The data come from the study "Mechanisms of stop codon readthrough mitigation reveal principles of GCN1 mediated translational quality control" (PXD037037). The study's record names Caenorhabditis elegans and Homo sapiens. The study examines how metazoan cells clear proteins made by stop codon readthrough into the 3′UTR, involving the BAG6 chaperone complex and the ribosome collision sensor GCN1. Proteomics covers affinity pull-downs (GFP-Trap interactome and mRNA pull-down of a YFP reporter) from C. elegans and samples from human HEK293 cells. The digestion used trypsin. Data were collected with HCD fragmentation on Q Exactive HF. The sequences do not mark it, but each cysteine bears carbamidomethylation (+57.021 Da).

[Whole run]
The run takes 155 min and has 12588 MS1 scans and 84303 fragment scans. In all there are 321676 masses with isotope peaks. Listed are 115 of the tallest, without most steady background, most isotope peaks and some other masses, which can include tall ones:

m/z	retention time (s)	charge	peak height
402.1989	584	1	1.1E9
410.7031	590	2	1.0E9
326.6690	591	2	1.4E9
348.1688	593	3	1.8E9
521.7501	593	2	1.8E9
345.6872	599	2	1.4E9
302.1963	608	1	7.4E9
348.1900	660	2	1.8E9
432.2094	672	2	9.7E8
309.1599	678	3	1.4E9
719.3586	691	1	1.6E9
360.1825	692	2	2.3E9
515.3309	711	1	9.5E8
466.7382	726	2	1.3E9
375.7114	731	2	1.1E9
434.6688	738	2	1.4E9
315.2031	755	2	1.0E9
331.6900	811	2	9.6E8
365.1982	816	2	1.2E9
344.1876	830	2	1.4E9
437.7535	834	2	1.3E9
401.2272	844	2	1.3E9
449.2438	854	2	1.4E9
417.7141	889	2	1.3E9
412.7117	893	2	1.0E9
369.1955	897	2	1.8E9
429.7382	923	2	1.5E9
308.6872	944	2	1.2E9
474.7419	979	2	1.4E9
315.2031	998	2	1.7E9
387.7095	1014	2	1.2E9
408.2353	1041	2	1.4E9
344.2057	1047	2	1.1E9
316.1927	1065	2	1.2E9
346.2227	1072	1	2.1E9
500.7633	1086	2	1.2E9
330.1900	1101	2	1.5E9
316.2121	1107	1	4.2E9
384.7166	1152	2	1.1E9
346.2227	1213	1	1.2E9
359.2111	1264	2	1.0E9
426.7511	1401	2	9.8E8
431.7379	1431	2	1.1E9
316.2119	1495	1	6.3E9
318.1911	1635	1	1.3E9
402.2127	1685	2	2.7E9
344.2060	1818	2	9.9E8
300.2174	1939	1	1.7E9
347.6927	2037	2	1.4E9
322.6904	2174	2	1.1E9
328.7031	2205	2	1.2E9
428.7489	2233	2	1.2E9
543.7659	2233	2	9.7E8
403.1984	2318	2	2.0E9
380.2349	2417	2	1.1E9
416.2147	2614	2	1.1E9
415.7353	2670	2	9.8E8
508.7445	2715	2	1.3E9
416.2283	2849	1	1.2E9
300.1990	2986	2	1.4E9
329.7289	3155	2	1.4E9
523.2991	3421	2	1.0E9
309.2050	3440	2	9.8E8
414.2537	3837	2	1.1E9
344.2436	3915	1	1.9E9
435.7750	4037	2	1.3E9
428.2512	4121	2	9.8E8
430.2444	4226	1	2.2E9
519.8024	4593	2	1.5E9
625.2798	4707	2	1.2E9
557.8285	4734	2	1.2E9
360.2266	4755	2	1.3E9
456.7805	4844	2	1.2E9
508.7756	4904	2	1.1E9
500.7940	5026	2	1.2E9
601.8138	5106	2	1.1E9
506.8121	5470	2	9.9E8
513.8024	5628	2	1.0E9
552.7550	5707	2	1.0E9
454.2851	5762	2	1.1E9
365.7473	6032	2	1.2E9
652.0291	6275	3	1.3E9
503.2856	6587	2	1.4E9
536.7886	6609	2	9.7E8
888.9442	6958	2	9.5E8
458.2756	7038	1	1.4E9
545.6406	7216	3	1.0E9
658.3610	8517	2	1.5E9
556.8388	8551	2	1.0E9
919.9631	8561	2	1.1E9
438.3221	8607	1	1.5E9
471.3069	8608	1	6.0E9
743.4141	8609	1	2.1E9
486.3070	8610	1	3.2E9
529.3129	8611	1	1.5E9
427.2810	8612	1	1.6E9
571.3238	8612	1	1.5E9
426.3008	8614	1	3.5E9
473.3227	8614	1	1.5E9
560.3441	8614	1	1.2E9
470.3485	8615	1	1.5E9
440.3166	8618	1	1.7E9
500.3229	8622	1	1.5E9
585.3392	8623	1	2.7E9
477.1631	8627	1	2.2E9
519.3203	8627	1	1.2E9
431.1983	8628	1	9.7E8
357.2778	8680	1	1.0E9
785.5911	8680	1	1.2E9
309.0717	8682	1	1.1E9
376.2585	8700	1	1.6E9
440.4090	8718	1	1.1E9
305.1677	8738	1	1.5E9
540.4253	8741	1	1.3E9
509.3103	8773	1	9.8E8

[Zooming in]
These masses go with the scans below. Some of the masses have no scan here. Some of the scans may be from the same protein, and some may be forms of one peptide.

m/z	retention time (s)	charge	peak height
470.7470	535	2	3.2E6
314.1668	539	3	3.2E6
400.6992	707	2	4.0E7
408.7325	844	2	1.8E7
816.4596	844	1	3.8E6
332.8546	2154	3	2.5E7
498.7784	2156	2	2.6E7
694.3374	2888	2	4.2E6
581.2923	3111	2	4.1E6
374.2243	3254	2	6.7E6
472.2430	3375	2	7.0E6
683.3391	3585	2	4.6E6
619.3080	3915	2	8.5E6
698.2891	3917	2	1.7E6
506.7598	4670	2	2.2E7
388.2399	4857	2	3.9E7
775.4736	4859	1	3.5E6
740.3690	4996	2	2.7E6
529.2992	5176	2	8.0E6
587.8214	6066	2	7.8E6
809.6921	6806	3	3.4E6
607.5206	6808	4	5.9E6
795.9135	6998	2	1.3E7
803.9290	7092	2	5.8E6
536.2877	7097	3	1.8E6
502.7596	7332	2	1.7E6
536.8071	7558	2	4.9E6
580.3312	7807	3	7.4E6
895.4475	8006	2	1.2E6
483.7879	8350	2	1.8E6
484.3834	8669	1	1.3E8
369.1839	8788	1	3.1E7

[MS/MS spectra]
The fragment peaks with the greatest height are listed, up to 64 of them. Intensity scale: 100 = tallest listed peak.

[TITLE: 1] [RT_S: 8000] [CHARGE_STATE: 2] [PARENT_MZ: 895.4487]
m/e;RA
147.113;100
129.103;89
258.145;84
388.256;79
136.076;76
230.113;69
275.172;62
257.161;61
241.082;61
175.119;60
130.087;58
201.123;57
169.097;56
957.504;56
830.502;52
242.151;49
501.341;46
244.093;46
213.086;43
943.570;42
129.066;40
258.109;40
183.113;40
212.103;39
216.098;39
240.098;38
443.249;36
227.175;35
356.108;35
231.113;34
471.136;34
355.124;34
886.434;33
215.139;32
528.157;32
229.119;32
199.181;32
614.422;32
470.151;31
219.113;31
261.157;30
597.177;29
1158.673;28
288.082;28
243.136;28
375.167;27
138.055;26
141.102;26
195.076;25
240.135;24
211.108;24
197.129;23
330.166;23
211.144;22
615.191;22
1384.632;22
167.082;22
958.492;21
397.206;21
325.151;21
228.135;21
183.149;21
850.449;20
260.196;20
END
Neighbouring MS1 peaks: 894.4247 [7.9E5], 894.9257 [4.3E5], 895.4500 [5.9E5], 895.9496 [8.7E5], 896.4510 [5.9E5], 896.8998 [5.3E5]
Match: QEDDGSSQLTDLLLQK
Assignment confidence: confident
Source protein: Golgin-84 (golg-5, P90970)
Assigned peaks: y1-H2O = 129.10, y1-NH3 = 130.09, y1 = 147.11, int(LT-H2O) = 197.13, int(LL-CO) = 199.18, int(DL-CO) = 201.12, int(LT) = 215.14, int(SQ) = 216.10, int(LL) = 227.18, int(DL) = 229.12, a2 = 230.11, b2-H2O = 240.10, b2-NH3 = 241.08, int(QL) = 242.15, y2-H2O = 257.16, b2 = 258.11, y2-NH3 = 258.15, y2 = 275.17, int(DDG) = 288.08, int(LTD) = 330.17, b3-H2O = 355.12, b3-NH3 = 356.11, y3 = 388.26, int(LTDL) = 443.25, b4-H2O = 470.15, b4-NH3 = 471.14, y4 = 501.34, b5-NH3 = 528.16, y5 = 614.42, b6-NH3 = 615.19, y7 = 830.50, parent-H2O++ = 886.43, y10 = 1158.67, b13-H2O = 1384.63

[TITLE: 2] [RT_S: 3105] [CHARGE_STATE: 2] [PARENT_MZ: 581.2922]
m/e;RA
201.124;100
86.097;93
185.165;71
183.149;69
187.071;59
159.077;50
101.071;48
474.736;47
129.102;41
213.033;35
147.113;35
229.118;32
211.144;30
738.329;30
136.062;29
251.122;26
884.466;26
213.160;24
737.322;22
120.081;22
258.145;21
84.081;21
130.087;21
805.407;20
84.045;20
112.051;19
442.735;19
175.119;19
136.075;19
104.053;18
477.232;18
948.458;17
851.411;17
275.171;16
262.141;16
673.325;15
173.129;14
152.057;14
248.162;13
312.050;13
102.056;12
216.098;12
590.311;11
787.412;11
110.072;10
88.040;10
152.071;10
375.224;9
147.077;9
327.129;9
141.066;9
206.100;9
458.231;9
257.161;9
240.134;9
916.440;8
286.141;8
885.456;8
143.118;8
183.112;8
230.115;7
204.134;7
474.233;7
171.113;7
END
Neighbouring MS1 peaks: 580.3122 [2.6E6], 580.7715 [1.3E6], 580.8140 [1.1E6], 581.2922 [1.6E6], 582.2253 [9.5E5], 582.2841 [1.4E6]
Match: DLQSQLSDQK
Assignment confidence: confident
Source protein: Golgin-84 (golg-5, P90970)
Assigned peaks: immonium Q-NH3 = 84.05, immonium K-NH3 = 84.08, immonium L/I = 86.10, a1 = 88.04, immonium Q = 101.07, y1-H2O = 129.10, y1-NH3 = 130.09, y1 = 147.11, a2 = 201.12, b2 = 229.12, y2-H2O = 257.16, y2-NH3 = 258.15, y2 = 275.17, y8-H2O++ = 458.23, y4 = 477.23, y5 = 590.31, y7 = 805.41, y8-NH3 = 916.44

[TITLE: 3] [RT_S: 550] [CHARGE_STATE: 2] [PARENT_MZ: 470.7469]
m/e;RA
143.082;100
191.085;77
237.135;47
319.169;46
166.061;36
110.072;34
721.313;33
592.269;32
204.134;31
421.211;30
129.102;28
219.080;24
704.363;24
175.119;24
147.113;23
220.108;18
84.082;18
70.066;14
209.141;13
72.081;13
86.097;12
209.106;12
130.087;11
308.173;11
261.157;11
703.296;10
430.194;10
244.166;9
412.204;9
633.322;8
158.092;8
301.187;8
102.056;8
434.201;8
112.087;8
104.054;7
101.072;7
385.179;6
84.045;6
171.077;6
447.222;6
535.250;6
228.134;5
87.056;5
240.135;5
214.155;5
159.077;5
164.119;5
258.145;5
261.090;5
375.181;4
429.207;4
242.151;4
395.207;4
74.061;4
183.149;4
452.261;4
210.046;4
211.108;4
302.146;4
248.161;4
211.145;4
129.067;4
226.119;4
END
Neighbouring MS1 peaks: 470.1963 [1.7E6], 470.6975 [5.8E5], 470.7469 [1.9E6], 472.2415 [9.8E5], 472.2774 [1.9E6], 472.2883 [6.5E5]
Match: VHASVQN(deam)GK
Assignment confidence: confident
Source protein: EGF-like domain-containing protein C02B10.3 (C02B10.3, O44443)
Assigned peaks: immonium V = 72.08, immonium Q-NH3 = 84.05, immonium K-NH3 = 84.08, immonium Q = 101.07, immonium H = 110.07, y1-H2O = 129.10, y1-NH3 = 130.09, y1 = 147.11, y2 = 204.13, a2 = 209.14, b2 = 237.14, int(ASV-H2O) = 240.14, int(ASV) = 258.15, b3 = 308.17, b4 = 395.21, y8-H2O++ = 412.20, y8++ = 421.21, y4-H2O = 429.21, y4-NH3 = 430.19, y4 = 447.22, y6 = 633.32, y7 = 704.36

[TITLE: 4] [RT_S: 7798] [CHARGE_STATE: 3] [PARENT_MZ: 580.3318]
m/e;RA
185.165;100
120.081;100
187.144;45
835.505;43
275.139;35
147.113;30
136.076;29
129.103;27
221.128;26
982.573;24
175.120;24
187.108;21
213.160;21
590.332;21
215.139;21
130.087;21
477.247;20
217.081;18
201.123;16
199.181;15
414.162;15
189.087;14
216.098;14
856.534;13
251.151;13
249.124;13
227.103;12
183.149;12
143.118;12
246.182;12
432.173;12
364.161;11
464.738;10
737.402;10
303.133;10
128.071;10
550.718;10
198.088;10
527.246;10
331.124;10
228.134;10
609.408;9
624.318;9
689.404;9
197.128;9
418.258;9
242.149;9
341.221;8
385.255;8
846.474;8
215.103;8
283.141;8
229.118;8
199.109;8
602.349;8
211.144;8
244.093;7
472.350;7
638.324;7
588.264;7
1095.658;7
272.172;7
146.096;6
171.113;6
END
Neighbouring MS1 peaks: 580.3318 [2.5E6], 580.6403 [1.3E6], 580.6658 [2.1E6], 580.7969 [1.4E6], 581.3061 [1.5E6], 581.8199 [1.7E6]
Match: LVSENTLFPEHLIVK
Assignment confidence: confident
Source protein: ZZ-type domain-containing protein (gldi-4, Q17746)
Assigned peaks: immonium F = 120.08, y1-H2O = 129.10, y1-NH3 = 130.09, y1 = 147.11, a2 = 185.17, b2 = 213.16, y2 = 246.18, int(SEN) = 331.12, int(PEH) = 364.16, y7++ = 418.26, int(SENT) = 432.17, y4 = 472.35, int(PEHL) = 477.25, int(PEHLI) = 590.33, y5 = 609.41, y7 = 835.51, y8 = 982.57, y9 = 1095.66

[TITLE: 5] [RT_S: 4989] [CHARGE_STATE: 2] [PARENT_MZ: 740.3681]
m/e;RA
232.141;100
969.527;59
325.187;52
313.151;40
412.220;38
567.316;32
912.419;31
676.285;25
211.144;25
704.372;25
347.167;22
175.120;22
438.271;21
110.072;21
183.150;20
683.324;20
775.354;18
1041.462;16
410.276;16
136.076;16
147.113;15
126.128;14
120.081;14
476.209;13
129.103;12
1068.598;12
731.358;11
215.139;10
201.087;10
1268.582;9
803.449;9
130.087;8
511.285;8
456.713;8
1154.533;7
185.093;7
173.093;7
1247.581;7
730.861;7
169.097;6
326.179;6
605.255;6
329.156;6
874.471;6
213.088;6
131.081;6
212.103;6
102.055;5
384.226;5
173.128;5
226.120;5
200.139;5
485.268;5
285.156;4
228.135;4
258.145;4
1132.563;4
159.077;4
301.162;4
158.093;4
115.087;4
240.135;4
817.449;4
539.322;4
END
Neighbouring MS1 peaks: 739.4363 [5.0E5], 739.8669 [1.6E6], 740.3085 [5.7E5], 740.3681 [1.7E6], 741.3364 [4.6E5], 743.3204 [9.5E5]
Match: no confident match

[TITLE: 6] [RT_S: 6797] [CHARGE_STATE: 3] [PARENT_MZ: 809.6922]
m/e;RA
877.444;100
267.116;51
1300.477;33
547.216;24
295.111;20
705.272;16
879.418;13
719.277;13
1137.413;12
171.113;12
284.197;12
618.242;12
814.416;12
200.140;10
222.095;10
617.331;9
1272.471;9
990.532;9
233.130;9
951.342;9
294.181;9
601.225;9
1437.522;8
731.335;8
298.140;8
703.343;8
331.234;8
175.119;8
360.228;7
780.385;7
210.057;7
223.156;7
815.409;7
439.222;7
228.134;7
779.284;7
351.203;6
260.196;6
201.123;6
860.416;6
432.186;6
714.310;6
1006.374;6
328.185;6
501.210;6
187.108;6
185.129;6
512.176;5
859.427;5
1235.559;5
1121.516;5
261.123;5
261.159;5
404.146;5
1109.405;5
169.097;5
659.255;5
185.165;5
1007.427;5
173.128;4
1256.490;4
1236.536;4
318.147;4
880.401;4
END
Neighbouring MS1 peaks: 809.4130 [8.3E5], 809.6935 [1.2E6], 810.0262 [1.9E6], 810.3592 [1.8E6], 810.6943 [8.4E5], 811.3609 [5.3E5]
Match: MYMSEHGDWYHIPYGNDAIK
Assignment confidence: confident
Source protein: protein-disulfide reductase (C32D5.8, Q65ZJ7)
Assigned peaks: int(AI) = 185.13, int(PY-CO) = 233.13, y2 = 260.20, int(PY) = 261.12, a2 = 267.12, b2 = 295.11, int(PYG) = 318.15, y3 = 331.23, int(PYGN) = 432.19, y8++ = 439.22, int(PYGND) = 547.22, y6 = 617.33, b11++ = 719.28, b6 = 779.28, y7 = 780.39, y8-H2O = 859.43, y8-NH3 = 860.42, y8 = 877.44, b8 = 951.34, y9 = 990.53, b9 = 1137.41, b10 = 1300.48, b11 = 1437.52

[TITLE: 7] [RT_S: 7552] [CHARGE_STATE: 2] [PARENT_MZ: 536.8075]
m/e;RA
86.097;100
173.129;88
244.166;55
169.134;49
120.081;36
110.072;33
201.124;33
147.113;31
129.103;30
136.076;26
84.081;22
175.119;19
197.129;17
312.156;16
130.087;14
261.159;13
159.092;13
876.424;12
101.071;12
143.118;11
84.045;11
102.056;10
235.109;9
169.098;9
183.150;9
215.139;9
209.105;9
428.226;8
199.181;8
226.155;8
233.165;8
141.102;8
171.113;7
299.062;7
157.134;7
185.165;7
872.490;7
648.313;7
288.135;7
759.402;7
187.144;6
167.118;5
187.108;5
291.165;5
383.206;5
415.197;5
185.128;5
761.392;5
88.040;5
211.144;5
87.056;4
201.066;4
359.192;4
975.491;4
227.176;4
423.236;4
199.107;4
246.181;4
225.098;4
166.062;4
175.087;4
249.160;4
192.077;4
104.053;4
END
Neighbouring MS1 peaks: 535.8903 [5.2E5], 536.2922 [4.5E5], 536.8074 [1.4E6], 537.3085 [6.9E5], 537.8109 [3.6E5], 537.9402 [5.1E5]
Match: TVLTWLDPK
Assignment confidence: confident
Source protein: Phosphatidylserine synthase (pssy-1, Q09643)
Assigned peaks: immonium K-NH3 = 84.08, immonium L/I = 86.10, immonium D = 88.04, y1-H2O = 129.10, y1-NH3 = 130.09, y1 = 147.11, immonium W = 159.09, a2 = 173.13, b2 = 201.12, y2-H2O = 226.16, y2 = 244.17, y3 = 359.19, int(WLD) = 415.20, y6 = 759.40, y7 = 872.49

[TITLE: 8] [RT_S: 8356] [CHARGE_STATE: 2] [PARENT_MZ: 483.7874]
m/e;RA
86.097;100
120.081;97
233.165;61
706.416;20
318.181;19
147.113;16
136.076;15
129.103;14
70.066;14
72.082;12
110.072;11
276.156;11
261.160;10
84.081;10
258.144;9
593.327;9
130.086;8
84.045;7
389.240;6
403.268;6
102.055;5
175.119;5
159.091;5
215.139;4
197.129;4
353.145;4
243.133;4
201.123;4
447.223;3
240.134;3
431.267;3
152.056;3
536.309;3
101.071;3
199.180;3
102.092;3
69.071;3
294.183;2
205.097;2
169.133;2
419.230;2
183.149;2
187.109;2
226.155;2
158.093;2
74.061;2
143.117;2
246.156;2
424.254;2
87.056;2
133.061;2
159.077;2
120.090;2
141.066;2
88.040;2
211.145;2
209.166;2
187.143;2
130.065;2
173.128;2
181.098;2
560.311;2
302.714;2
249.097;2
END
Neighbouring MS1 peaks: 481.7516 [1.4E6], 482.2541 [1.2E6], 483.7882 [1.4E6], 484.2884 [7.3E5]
Match: FILGFIEK
Assignment confidence: confident
Source protein: RING-type domain-containing protein (C56A3.4, Q18875)
Assigned peaks: immonium E-H2O = 84.05, immonium K-NH3 = 84.08, immonium L/I = 86.10, immonium E = 102.06, immonium F = 120.08, y1-H2O = 129.10, y1-NH3 = 130.09, y1 = 147.11, int(GF) = 205.10, int(IE-CO) = 215.14, a2 = 233.17, int(IE) = 243.13, y2-H2O = 258.14, b2 = 261.16, y2 = 276.16, int(LGF) = 318.18, y3 = 389.24, a4 = 403.27, b4 = 431.27, int(GFIE) = 447.22, y4 = 536.31, y5 = 593.33, y6 = 706.42

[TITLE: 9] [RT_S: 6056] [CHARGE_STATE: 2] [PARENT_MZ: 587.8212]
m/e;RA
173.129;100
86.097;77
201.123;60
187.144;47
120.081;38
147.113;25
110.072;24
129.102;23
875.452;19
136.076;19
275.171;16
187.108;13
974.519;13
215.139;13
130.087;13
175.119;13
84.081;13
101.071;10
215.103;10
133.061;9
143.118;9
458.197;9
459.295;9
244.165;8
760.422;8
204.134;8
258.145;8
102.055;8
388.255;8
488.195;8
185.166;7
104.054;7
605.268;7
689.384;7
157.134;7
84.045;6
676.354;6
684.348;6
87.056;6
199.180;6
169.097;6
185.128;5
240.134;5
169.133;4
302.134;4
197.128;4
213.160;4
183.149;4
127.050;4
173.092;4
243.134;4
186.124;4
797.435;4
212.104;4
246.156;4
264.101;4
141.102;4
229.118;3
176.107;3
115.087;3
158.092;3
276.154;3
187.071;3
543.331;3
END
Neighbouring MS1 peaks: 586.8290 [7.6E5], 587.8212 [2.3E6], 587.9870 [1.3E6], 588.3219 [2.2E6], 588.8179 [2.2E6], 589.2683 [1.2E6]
Match: SLVDATEALAGK
Assignment confidence: confident
Source protein: a variant or close relative of protein-disulfide reductase (C32D5.8, Q65ZJ7)
Assigned peaks: immonium E-H2O = 84.05, immonium K-NH3 = 84.08, immonium L/I = 86.10, immonium E = 102.06, y1-H2O = 129.10, y1-NH3 = 130.09, y1 = 147.11, int(AL-CO) = 157.13, int(AT) = 173.09, a2 = 173.13, int(AL) = 185.13, int(LV-CO) = 185.17, y2-H2O = 186.12, int(DA) = 187.07, y2-NH3 = 187.11, b2 = 201.12, y2 = 204.13, int(LV) = 213.16, int(VD) = 215.10, y3-NH3 = 258.15, y3 = 275.17, int(ATE) = 302.13, y4 = 388.26, y5 = 459.30, y7 = 689.38, y8 = 760.42, y9 = 875.45, y10 = 974.52

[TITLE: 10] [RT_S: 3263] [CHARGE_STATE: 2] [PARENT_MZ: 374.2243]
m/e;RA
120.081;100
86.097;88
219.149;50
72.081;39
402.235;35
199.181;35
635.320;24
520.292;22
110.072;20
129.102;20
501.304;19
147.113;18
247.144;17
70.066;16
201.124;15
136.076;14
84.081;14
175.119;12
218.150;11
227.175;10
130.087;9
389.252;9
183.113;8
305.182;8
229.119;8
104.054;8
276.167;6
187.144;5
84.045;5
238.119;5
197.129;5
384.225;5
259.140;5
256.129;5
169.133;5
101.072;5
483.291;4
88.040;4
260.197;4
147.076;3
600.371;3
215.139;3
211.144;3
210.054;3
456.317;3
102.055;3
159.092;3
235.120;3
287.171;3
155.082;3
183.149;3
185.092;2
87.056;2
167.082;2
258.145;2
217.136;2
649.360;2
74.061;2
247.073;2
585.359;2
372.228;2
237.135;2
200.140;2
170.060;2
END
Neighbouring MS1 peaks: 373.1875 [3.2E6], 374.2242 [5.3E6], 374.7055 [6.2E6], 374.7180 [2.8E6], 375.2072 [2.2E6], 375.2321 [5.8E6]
Match: FVVPSAK
Assignment confidence: confident
Source protein: Serine/threonine-protein phosphatase 2A regulatory subunit sur-6 (sur-6, G5EDR3)
Assigned peaks: immonium P = 70.07, immonium V = 72.08, immonium K-NH3 = 84.08, immonium F = 120.08, y1-H2O = 129.10, y1-NH3 = 130.09, y1 = 147.11, int(PS-H2O) = 167.08, int(VP-CO) = 169.13, int(PS) = 185.09, int(VP) = 197.13, y2-H2O = 200.14, y2-NH3 = 201.12, y2 = 218.15, a2 = 219.15, int(PSA-H2O) = 238.12, b2 = 247.14, int(PSA) = 256.13, y3-H2O = 287.17, y3 = 305.18, y4-H2O = 384.23, y4 = 402.24, y5-H2O = 483.29, y5 = 501.30, y6 = 600.37

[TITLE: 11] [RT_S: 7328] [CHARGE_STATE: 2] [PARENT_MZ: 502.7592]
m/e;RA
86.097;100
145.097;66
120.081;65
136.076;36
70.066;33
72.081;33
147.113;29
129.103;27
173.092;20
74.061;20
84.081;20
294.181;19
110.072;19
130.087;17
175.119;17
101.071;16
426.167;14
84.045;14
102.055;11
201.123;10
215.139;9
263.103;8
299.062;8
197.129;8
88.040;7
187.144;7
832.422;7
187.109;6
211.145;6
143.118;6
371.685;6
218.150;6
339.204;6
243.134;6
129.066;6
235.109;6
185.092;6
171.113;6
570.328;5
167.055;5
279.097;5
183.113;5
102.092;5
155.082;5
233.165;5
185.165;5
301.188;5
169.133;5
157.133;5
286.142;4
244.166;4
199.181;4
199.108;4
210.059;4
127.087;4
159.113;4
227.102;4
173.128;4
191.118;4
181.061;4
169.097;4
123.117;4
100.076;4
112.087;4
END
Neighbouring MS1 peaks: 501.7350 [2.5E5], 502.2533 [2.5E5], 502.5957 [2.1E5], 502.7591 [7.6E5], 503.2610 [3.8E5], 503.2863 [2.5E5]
Match: TAFDYIFK
Assignment confidence: confident
Source protein: RING-type domain-containing protein (C56A3.4, Q18875)
Assigned peaks: a1 = 74.06, immonium K-NH3 = 84.08, immonium L/I = 86.10, immonium D = 88.04, immonium F = 120.08, y1-H2O = 129.10, y1-NH3 = 130.09, immonium Y = 136.08, a2 = 145.10, y1 = 147.11, b2-H2O = 155.08, b2 = 173.09, int(FD-CO) = 235.11, int(FD) = 263.10, int(DY) = 279.10, y2 = 294.18, int(FDY) = 426.17, y4 = 570.33, y6 = 832.42

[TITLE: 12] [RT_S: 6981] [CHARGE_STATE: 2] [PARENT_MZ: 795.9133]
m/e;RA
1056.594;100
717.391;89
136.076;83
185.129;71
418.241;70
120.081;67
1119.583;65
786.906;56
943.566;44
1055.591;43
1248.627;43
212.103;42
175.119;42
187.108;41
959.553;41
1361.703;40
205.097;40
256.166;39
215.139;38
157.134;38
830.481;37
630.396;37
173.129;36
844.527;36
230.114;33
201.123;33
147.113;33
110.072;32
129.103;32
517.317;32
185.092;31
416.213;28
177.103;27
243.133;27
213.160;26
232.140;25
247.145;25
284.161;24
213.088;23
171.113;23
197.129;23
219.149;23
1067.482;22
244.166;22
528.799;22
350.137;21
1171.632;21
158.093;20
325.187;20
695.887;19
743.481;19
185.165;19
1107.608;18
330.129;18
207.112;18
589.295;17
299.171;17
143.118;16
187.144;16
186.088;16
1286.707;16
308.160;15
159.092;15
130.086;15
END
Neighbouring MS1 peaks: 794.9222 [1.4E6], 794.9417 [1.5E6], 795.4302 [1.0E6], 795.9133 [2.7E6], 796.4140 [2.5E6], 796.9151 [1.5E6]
Match: QTLECDTLLVSVGR
Assignment confidence: confident
Source protein: Dihydrolipoyl dehydrogenase, mitochondrial (dld-1, O17953)
Assigned peaks: y1-NH3 = 158.09, y1 = 175.12, b2-H2O = 212.10, b2-NH3 = 213.09, b2 = 230.11, y2 = 232.14, b3-H2O = 325.19, y4 = 418.24, y6 = 630.40, y7 = 743.48, parent-H2O++ = 786.91, y8 = 844.53, y9 = 959.55, y10 = 1119.58, y11 = 1248.63, y12 = 1361.70

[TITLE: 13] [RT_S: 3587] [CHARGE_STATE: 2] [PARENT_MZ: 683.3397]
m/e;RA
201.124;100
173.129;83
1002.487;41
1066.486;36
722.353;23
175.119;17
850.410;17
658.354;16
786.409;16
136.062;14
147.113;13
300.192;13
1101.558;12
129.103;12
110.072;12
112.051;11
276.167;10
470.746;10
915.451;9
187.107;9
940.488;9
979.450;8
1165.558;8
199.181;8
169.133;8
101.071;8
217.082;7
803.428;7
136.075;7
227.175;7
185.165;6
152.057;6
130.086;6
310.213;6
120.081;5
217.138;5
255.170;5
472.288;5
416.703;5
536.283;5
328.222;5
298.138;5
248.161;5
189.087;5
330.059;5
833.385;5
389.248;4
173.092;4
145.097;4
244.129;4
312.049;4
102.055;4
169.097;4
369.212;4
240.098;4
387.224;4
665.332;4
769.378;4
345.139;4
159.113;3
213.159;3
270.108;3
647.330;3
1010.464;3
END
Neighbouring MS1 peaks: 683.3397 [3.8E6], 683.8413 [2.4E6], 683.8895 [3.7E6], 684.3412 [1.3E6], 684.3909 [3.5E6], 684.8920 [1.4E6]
Match: SLVSEQGEM(ox)ITR
Assignment confidence: confident
Source protein: Putative syntaxin-5 (syx-5, Q20797)
Assigned peaks: immonium Q = 101.07, immonium E = 102.06, int(VS-CO) = 159.11, int(VS-H2O) = 169.10, a2 = 173.13, y1 = 175.12, int(LV-CO) = 185.17, int(VS) = 187.11, int(SE-CO) = 189.09, b2 = 201.12, int(LV) = 213.16, int(SE) = 217.08, y2 = 276.17, b3 = 300.19, int(SEQ) = 345.14, b4-H2O = 369.21, b4 = 387.22, y3 = 389.25, y7-H2O++ = 416.70, y4-CH4SO = 472.29, y4 = 536.28, y6-CH4SO = 658.35, y5 = 665.33, y6 = 722.35, y7-CH4SO = 786.41, y7-NH3 = 833.39, y7 = 850.41, y8-CH4SO = 915.45, y8 = 979.45, y9-CH4SO = 1002.49, y9 = 1066.49, y10-CH4SO = 1101.56, y10 = 1165.56

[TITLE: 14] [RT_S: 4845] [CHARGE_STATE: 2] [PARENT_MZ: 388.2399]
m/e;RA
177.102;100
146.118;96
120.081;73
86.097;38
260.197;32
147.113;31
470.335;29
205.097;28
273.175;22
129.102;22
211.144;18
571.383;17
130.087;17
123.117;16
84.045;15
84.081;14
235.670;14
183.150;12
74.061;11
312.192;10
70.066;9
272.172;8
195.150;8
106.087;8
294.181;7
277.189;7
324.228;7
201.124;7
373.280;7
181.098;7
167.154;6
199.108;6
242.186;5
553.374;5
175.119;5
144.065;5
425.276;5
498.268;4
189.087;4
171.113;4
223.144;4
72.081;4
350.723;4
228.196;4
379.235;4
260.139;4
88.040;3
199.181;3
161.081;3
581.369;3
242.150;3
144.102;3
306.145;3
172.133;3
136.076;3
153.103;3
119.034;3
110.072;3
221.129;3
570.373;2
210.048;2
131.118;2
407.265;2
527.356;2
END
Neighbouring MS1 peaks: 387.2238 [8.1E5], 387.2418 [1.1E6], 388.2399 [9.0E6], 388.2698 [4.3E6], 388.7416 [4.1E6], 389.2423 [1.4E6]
Match: GFTPILK
Assignment confidence: confident
Source protein: protein-disulfide reductase (C32D5.8, Q65ZJ7)
Assigned peaks: immonium P = 70.07, immonium T = 74.06, immonium K-NH3 = 84.08, immonium L/I = 86.10, immonium F = 120.08, y1-H2O = 129.10, y1-NH3 = 130.09, y1 = 147.11, int(TP-CO) = 171.11, a2 = 177.10, int(TP-H2O) = 181.10, int(PI-CO) = 183.15, int(TP) = 199.11, b2 = 205.10, int(PI) = 211.14, y4++ = 235.67, y2-H2O = 242.19, y2 = 260.20, y5-H2O++ = 277.19, int(TPI-H2O) = 294.18, b3 = 306.15, int(TPI) = 312.19, int(PIL) = 324.23, y6-H2O++ = 350.72, y3 = 373.28, parent-H2O++ = 379.24, int(TPIL) = 425.28, y4 = 470.34, b5-H2O = 498.27, y5-H2O = 553.37, y5 = 571.38

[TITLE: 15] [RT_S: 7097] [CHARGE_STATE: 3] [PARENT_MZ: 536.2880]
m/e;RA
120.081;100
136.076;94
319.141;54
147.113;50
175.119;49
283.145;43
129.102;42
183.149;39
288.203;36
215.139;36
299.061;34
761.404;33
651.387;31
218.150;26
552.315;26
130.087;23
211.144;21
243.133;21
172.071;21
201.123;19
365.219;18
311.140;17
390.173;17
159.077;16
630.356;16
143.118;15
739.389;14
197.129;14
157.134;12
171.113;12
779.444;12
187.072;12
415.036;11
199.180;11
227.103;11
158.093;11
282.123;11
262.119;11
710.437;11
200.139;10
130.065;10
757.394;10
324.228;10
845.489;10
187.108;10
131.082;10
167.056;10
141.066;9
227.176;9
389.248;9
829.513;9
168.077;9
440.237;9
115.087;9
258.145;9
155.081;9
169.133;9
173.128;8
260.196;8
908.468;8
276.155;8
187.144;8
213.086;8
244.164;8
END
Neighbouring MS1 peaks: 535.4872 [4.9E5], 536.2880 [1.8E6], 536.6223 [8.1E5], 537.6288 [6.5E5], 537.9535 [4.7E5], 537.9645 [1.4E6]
Match: ADLESAQLQVYTLR
Assignment confidence: confident
Source protein: Golgin-84 (golg-5, P90970)
Assigned peaks: immonium Y = 136.08, y1-NH3 = 158.09, a2 = 159.08, y1 = 175.12, b2 = 187.07, y2 = 288.20, y3 = 389.25, y4 = 552.32, y5 = 651.39, y6 = 779.44

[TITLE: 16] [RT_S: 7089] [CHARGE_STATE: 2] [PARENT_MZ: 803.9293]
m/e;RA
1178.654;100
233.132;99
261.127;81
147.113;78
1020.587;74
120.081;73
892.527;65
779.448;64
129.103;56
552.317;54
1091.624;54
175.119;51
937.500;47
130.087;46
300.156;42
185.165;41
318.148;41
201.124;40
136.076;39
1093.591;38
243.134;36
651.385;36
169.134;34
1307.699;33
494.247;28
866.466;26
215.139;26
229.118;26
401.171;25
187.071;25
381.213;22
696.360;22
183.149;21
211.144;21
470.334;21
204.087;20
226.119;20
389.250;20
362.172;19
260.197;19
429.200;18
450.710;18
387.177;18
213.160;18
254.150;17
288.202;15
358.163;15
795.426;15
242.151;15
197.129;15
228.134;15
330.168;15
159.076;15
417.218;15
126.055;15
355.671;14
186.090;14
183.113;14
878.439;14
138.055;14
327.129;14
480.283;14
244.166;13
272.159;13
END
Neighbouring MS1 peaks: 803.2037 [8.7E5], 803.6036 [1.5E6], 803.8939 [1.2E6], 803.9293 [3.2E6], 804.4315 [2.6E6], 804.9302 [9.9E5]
Same neutral mass as scan 15, in a different charge state and at about the same time. Shared peaks include scan 15's b2, y1, y2, y3, y4, y5 and y6.
Match: ADLESAQLQVYTLR
Assignment confidence: confident
Source protein: Golgin-84 (golg-5, P90970)
Assigned peaks: immonium Y = 136.08, a2 = 159.08, y1 = 175.12, b2 = 187.07, a3 = 272.16, y2 = 288.20, b3 = 300.16, int(LES) = 330.17, int(DLE) = 358.16, y3 = 389.25, b4 = 429.20, y4 = 552.32, y5 = 651.39, y6 = 779.45, y7 = 892.53, y8 = 1020.59, y9 = 1091.62, y10 = 1178.65, y11 = 1307.70

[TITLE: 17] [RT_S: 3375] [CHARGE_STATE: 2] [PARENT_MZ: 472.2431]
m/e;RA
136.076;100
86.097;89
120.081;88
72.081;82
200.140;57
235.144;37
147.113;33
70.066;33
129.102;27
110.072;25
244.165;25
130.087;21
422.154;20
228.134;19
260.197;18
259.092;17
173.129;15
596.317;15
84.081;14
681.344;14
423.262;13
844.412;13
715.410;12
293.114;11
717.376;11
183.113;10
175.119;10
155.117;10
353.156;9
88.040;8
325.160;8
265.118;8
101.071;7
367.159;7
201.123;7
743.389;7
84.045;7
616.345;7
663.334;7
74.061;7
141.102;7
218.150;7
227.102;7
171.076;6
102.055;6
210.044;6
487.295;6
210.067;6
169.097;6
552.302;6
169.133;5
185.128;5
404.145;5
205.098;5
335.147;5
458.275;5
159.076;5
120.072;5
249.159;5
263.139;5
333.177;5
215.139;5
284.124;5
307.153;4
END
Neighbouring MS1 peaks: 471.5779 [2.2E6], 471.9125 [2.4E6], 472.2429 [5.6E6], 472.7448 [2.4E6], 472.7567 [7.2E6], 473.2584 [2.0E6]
Match: VYEEYLK
Assignment confidence: confident
Source protein: Enhancer of rudimentary homolog (erh-1, Q22640)
Assigned peaks: immonium V = 72.08, immonium E-H2O = 84.05, immonium K-NH3 = 84.08, immonium L/I = 86.10, immonium E = 102.06, y1-H2O = 129.10, y1-NH3 = 130.09, immonium Y = 136.08, y1 = 147.11, a2 = 235.14, int(EE) = 259.09, y2 = 260.20, b2 = 263.14, int(YE-CO) = 265.12, int(YE) = 293.11, int(YEE-H2O) = 404.15, int(YEE) = 422.15, y3 = 423.26, y4 = 552.30, y5-H2O = 663.33, y5 = 681.34, y6 = 844.41

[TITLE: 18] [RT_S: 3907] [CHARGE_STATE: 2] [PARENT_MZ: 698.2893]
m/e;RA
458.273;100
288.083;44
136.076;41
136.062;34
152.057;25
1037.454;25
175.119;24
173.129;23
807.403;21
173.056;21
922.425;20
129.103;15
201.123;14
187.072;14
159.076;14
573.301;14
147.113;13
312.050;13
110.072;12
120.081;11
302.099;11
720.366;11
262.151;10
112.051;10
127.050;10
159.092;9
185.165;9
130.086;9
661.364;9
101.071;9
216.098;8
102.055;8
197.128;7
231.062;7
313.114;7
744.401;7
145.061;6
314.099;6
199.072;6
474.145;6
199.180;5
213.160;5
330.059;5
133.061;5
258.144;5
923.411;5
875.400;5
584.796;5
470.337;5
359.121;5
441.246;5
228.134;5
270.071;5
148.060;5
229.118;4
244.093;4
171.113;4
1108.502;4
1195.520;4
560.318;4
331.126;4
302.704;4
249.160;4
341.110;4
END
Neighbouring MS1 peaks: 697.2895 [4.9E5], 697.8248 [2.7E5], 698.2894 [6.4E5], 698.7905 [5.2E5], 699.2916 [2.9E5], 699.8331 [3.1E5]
Match: GDDADDSFDPVSR
Assignment confidence: confident
Source protein: Serrate RNA effector molecule homolog (srrt-1, Q966L5)
Assigned peaks: immonium F = 120.08, a2 = 145.06, int(DA-CO) = 159.08, b2 = 173.06, y1 = 175.12, int(DA) = 187.07, int(PV) = 197.13, int(DD) = 231.06, y2 = 262.15, b3-H2O = 270.07, b3 = 288.08, int(DDA) = 302.10, a4 = 331.13, b4-H2O = 341.11, b4 = 359.12, y4-NH3 = 441.25, y4 = 458.27, b5 = 474.15, y5 = 573.30, y6 = 720.37, y7 = 807.40, y8 = 922.43, y9 = 1037.45, y10 = 1108.50

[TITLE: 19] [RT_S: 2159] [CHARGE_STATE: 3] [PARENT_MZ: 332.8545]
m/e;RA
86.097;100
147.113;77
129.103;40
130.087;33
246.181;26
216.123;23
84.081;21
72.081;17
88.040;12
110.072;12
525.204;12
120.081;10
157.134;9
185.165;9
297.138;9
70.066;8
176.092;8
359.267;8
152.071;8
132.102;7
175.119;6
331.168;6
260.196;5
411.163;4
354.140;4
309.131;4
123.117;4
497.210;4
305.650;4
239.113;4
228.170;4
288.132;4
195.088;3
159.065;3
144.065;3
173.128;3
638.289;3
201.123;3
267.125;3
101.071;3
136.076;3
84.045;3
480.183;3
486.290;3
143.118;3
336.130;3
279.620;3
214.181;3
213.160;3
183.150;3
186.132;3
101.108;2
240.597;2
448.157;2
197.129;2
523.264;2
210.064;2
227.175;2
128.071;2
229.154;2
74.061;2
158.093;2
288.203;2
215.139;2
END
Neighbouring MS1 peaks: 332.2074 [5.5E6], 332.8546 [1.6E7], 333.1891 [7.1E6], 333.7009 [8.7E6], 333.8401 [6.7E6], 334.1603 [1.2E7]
Match: DTHGNLLVK
Assignment confidence: confident
Source protein: EGF-like domain-containing protein C02B10.3 (C02B10.3, O44443)
Assigned peaks: immonium V = 72.08, y1++ = 74.06, immonium K-NH3 = 84.08, immonium L/I = 86.10, a1 = 88.04, immonium K = 101.11, immonium H = 110.07, y1-H2O = 129.10, y1-NH3 = 130.09, y1 = 147.11, int(LV-CO) = 185.17, int(HG) = 195.09, int(LV) = 213.16, int(LL) = 227.18, y2-H2O = 228.17, y2-NH3 = 229.15, int(TH) = 239.11, y2 = 246.18, int(HGN) = 309.13, b3-H2O = 336.13, b3 = 354.14, y3 = 359.27, b4 = 411.16, a5 = 497.21, b5 = 525.20, b6 = 638.29

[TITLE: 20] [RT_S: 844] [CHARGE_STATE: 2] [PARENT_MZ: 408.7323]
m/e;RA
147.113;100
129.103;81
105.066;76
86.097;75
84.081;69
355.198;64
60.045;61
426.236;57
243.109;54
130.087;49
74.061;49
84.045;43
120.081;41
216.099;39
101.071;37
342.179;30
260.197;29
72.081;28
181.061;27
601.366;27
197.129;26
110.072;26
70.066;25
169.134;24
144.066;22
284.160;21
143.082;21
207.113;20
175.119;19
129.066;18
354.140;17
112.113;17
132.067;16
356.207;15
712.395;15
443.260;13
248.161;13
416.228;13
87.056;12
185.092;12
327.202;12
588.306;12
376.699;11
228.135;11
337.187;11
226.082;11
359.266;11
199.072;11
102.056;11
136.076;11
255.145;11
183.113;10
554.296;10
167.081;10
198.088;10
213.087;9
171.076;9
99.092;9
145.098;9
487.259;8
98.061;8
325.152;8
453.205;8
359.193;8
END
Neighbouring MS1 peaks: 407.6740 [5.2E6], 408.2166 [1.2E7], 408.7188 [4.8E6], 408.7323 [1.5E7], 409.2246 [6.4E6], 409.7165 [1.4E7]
Match: SQNQVLK
Assignment confidence: fairly confident
Source protein: DUF148 domain-containing protein (CELE_Y47G6A.15, Q65XX4)
Assigned peaks: a1 = 60.05, immonium V = 72.08, immonium Q-NH3 = 84.05, immonium K-NH3 = 84.08, immonium L/I = 86.10, immonium N = 87.06, immonium Q = 101.07, y1-H2O = 129.10, y1-NH3 = 130.09, y1 = 147.11, b2-H2O = 198.09, b2-NH3 = 199.07, b2 = 216.10, y2 = 260.20, int(NQV) = 342.18, y3 = 359.27, y5 = 601.37, y6-NH3 = 712.40

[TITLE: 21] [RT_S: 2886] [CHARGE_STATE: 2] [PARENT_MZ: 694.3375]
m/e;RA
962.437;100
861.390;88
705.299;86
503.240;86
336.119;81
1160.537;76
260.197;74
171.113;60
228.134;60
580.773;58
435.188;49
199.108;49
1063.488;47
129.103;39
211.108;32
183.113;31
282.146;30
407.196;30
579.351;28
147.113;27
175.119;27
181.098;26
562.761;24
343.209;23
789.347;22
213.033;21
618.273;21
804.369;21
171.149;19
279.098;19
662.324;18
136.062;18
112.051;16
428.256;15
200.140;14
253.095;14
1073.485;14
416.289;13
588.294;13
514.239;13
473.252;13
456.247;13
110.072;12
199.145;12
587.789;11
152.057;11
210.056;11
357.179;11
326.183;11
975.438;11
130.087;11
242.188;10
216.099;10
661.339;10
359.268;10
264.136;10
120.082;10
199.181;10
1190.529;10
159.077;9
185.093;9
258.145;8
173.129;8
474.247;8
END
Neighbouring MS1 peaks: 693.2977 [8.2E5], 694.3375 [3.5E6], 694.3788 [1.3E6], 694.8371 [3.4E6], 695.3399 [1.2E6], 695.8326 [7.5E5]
Match: LNPTTGVSDCPAR
Assignment confidence: confident
Source protein: ShKT domain-containing protein (C14C6.5, O44667)
Assigned peaks: int(TG) = 159.08, int(PT-CO) = 171.11, y1 = 175.12, int(PT-H2O) = 181.10, int(PT) = 199.11, a2 = 200.14, b2-NH3 = 211.11, b2 = 228.13, int(TGV) = 258.15, y3-NH3 = 326.18, y3 = 343.21, int(PTTG) = 357.18, int(PTTGV) = 456.25, y4 = 503.24, y11++ = 580.77, y5 = 618.27, y6 = 705.30, y7 = 804.37, y8 = 861.39, y9 = 962.44, y10 = 1063.49, y11 = 1160.54

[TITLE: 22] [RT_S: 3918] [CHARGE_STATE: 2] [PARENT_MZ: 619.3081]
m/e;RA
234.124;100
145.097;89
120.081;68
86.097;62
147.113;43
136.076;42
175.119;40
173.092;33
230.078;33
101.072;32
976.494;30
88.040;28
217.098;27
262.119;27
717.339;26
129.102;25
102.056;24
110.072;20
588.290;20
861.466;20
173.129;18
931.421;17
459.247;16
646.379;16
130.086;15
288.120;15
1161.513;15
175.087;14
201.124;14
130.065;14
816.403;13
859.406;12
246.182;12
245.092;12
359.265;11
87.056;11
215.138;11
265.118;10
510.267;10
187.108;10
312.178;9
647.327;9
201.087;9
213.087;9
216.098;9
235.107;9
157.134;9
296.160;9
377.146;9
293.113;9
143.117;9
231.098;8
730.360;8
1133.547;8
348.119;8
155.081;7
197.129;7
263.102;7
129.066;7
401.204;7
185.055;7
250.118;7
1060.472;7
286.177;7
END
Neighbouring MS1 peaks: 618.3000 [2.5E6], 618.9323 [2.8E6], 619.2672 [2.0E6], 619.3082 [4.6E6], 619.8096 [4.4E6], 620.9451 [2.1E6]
Match: NFDSQSAELVK
Assignment confidence: confident
Source protein: DUF148 domain-containing protein (CELE_Y47G6A.15, Q65XX4)
Assigned peaks: immonium L/I = 86.10, a1 = 87.06, immonium D = 88.04, immonium Q = 101.07, immonium E = 102.06, immonium F = 120.08, y1-H2O = 129.10, y1-NH3 = 130.09, y1 = 147.11, a2 = 234.12, b2-NH3 = 245.09, y2 = 246.18, b2 = 262.12, int(SAE) = 288.12, y3 = 359.27, b3 = 377.15, int(SAEL) = 401.20, y6 = 646.38, y8 = 861.47, y9 = 976.49

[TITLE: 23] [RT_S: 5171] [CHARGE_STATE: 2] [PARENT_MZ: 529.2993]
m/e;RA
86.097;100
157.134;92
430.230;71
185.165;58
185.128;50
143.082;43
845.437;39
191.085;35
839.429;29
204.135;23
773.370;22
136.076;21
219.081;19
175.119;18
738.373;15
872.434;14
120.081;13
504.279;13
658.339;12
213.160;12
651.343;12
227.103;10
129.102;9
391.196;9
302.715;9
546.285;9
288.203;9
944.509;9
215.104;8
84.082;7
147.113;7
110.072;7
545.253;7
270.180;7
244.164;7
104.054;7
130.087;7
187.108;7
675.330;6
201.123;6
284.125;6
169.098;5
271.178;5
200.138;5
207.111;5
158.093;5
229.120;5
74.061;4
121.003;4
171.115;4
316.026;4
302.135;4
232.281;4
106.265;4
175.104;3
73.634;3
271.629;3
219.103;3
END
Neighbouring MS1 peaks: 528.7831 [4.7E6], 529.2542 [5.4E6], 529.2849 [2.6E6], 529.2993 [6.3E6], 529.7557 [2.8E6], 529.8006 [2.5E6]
Match: IVGLEEEIR
Assignment confidence: confident
Source protein: Golgin-84 (golg-5, P90970)
Assigned peaks: immonium L/I = 86.10, y1-NH3 = 158.09, y1 = 175.12, a2 = 185.17, b2 = 213.16, b3 = 270.18, y2-NH3 = 271.18, y2 = 288.20, y4 = 546.29, y5 = 675.33, y7 = 845.44, y8 = 944.51
Probable co-eluting peptide: SMTSFLSER (2+), giving b2 = 219.08, y3 = 391.20, y4 = 504.28, y5 = 651.34, y6 = 738.37, y7 = 839.43

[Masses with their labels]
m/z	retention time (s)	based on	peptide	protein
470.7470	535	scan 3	VHASVQN(deam)GK	C02B10.3
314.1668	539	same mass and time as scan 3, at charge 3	VHASVQN(deam)GK	C02B10.3
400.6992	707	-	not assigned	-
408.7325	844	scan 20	SQNQVLK	DUF148 domain-containing protein (Q65XX4)
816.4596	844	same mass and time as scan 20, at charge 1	SQNQVLK	DUF148 domain-containing protein (Q65XX4)
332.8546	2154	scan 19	DTHGNLLVK	C02B10.3
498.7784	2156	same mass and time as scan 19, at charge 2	DTHGNLLVK	C02B10.3
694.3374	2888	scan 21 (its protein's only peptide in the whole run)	LNPTTGVSDCPAR	C14C6.5 (rests on one peptide)
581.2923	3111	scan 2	DLQSQLSDQK	golg-5
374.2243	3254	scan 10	FVVPSAK	sur-6
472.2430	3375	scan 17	VYEEYLK	erh-1
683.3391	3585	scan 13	SLVSEQGEM(ox)ITR	syx-5
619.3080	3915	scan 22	NFDSQSAELVK	DUF148 domain-containing protein (Q65XX4)
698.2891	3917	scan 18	GDDADDSFDPVSR	srrt-1
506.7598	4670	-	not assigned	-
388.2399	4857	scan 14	GFTPILK	C32D5.8
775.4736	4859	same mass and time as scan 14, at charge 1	GFTPILK	C32D5.8
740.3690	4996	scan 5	not assigned	-
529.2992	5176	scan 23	IVGLEEEIR	golg-5
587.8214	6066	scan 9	SLVDATEALAGK	a variant or close relative of C32D5.8
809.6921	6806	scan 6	MYMSEHGDWYHIPYGNDAIK	C32D5.8
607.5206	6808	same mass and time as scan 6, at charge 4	MYMSEHGDWYHIPYGNDAIK	C32D5.8
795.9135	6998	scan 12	QTLECDTLLVSVGR	dld-1
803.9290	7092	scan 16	ADLESAQLQVYTLR	golg-5
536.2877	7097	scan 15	ADLESAQLQVYTLR	golg-5
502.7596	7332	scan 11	TAFDYIFK	C56A3.4
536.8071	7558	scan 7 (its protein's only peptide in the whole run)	TVLTWLDPK	pssy-1 (rests on one peptide)
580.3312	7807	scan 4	LVSENTLFPEHLIVK	gldi-4
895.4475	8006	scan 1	QEDDGSSQLTDLLLQK	golg-5
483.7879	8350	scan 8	FILGFIEK	C56A3.4
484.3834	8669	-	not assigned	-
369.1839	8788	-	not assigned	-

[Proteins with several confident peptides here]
- Scans 1, 2, 15, 16 and 23: 4 peptides of Golgin-84 (golg-5, P90970). These scans cover residues 221-229, 302-315, 327-336 and 407-422 of its 530 residues.
- Scans 3 and 19: 2 peptides of EGF-like domain-containing protein C02B10.3 (C02B10.3, O44443). These scans cover residues 24-32 and 81-89 of its 247 residues.
- Scans 6, 9 and 14: 3 peptides of protein-disulfide reductase (C32D5.8, Q65ZJ7) or of its close relatives.
- Scans 8 and 11: 2 peptides of RING-type domain-containing protein (C56A3.4, Q18875). These scans cover residues 18-25 and 124-131 of its 221 residues.
- Scans 20 and 22: 2 peptides of DUF148 domain-containing protein (CELE_Y47G6A.15, Q65XX4). These scans cover residues 94-111 of its 278 residues.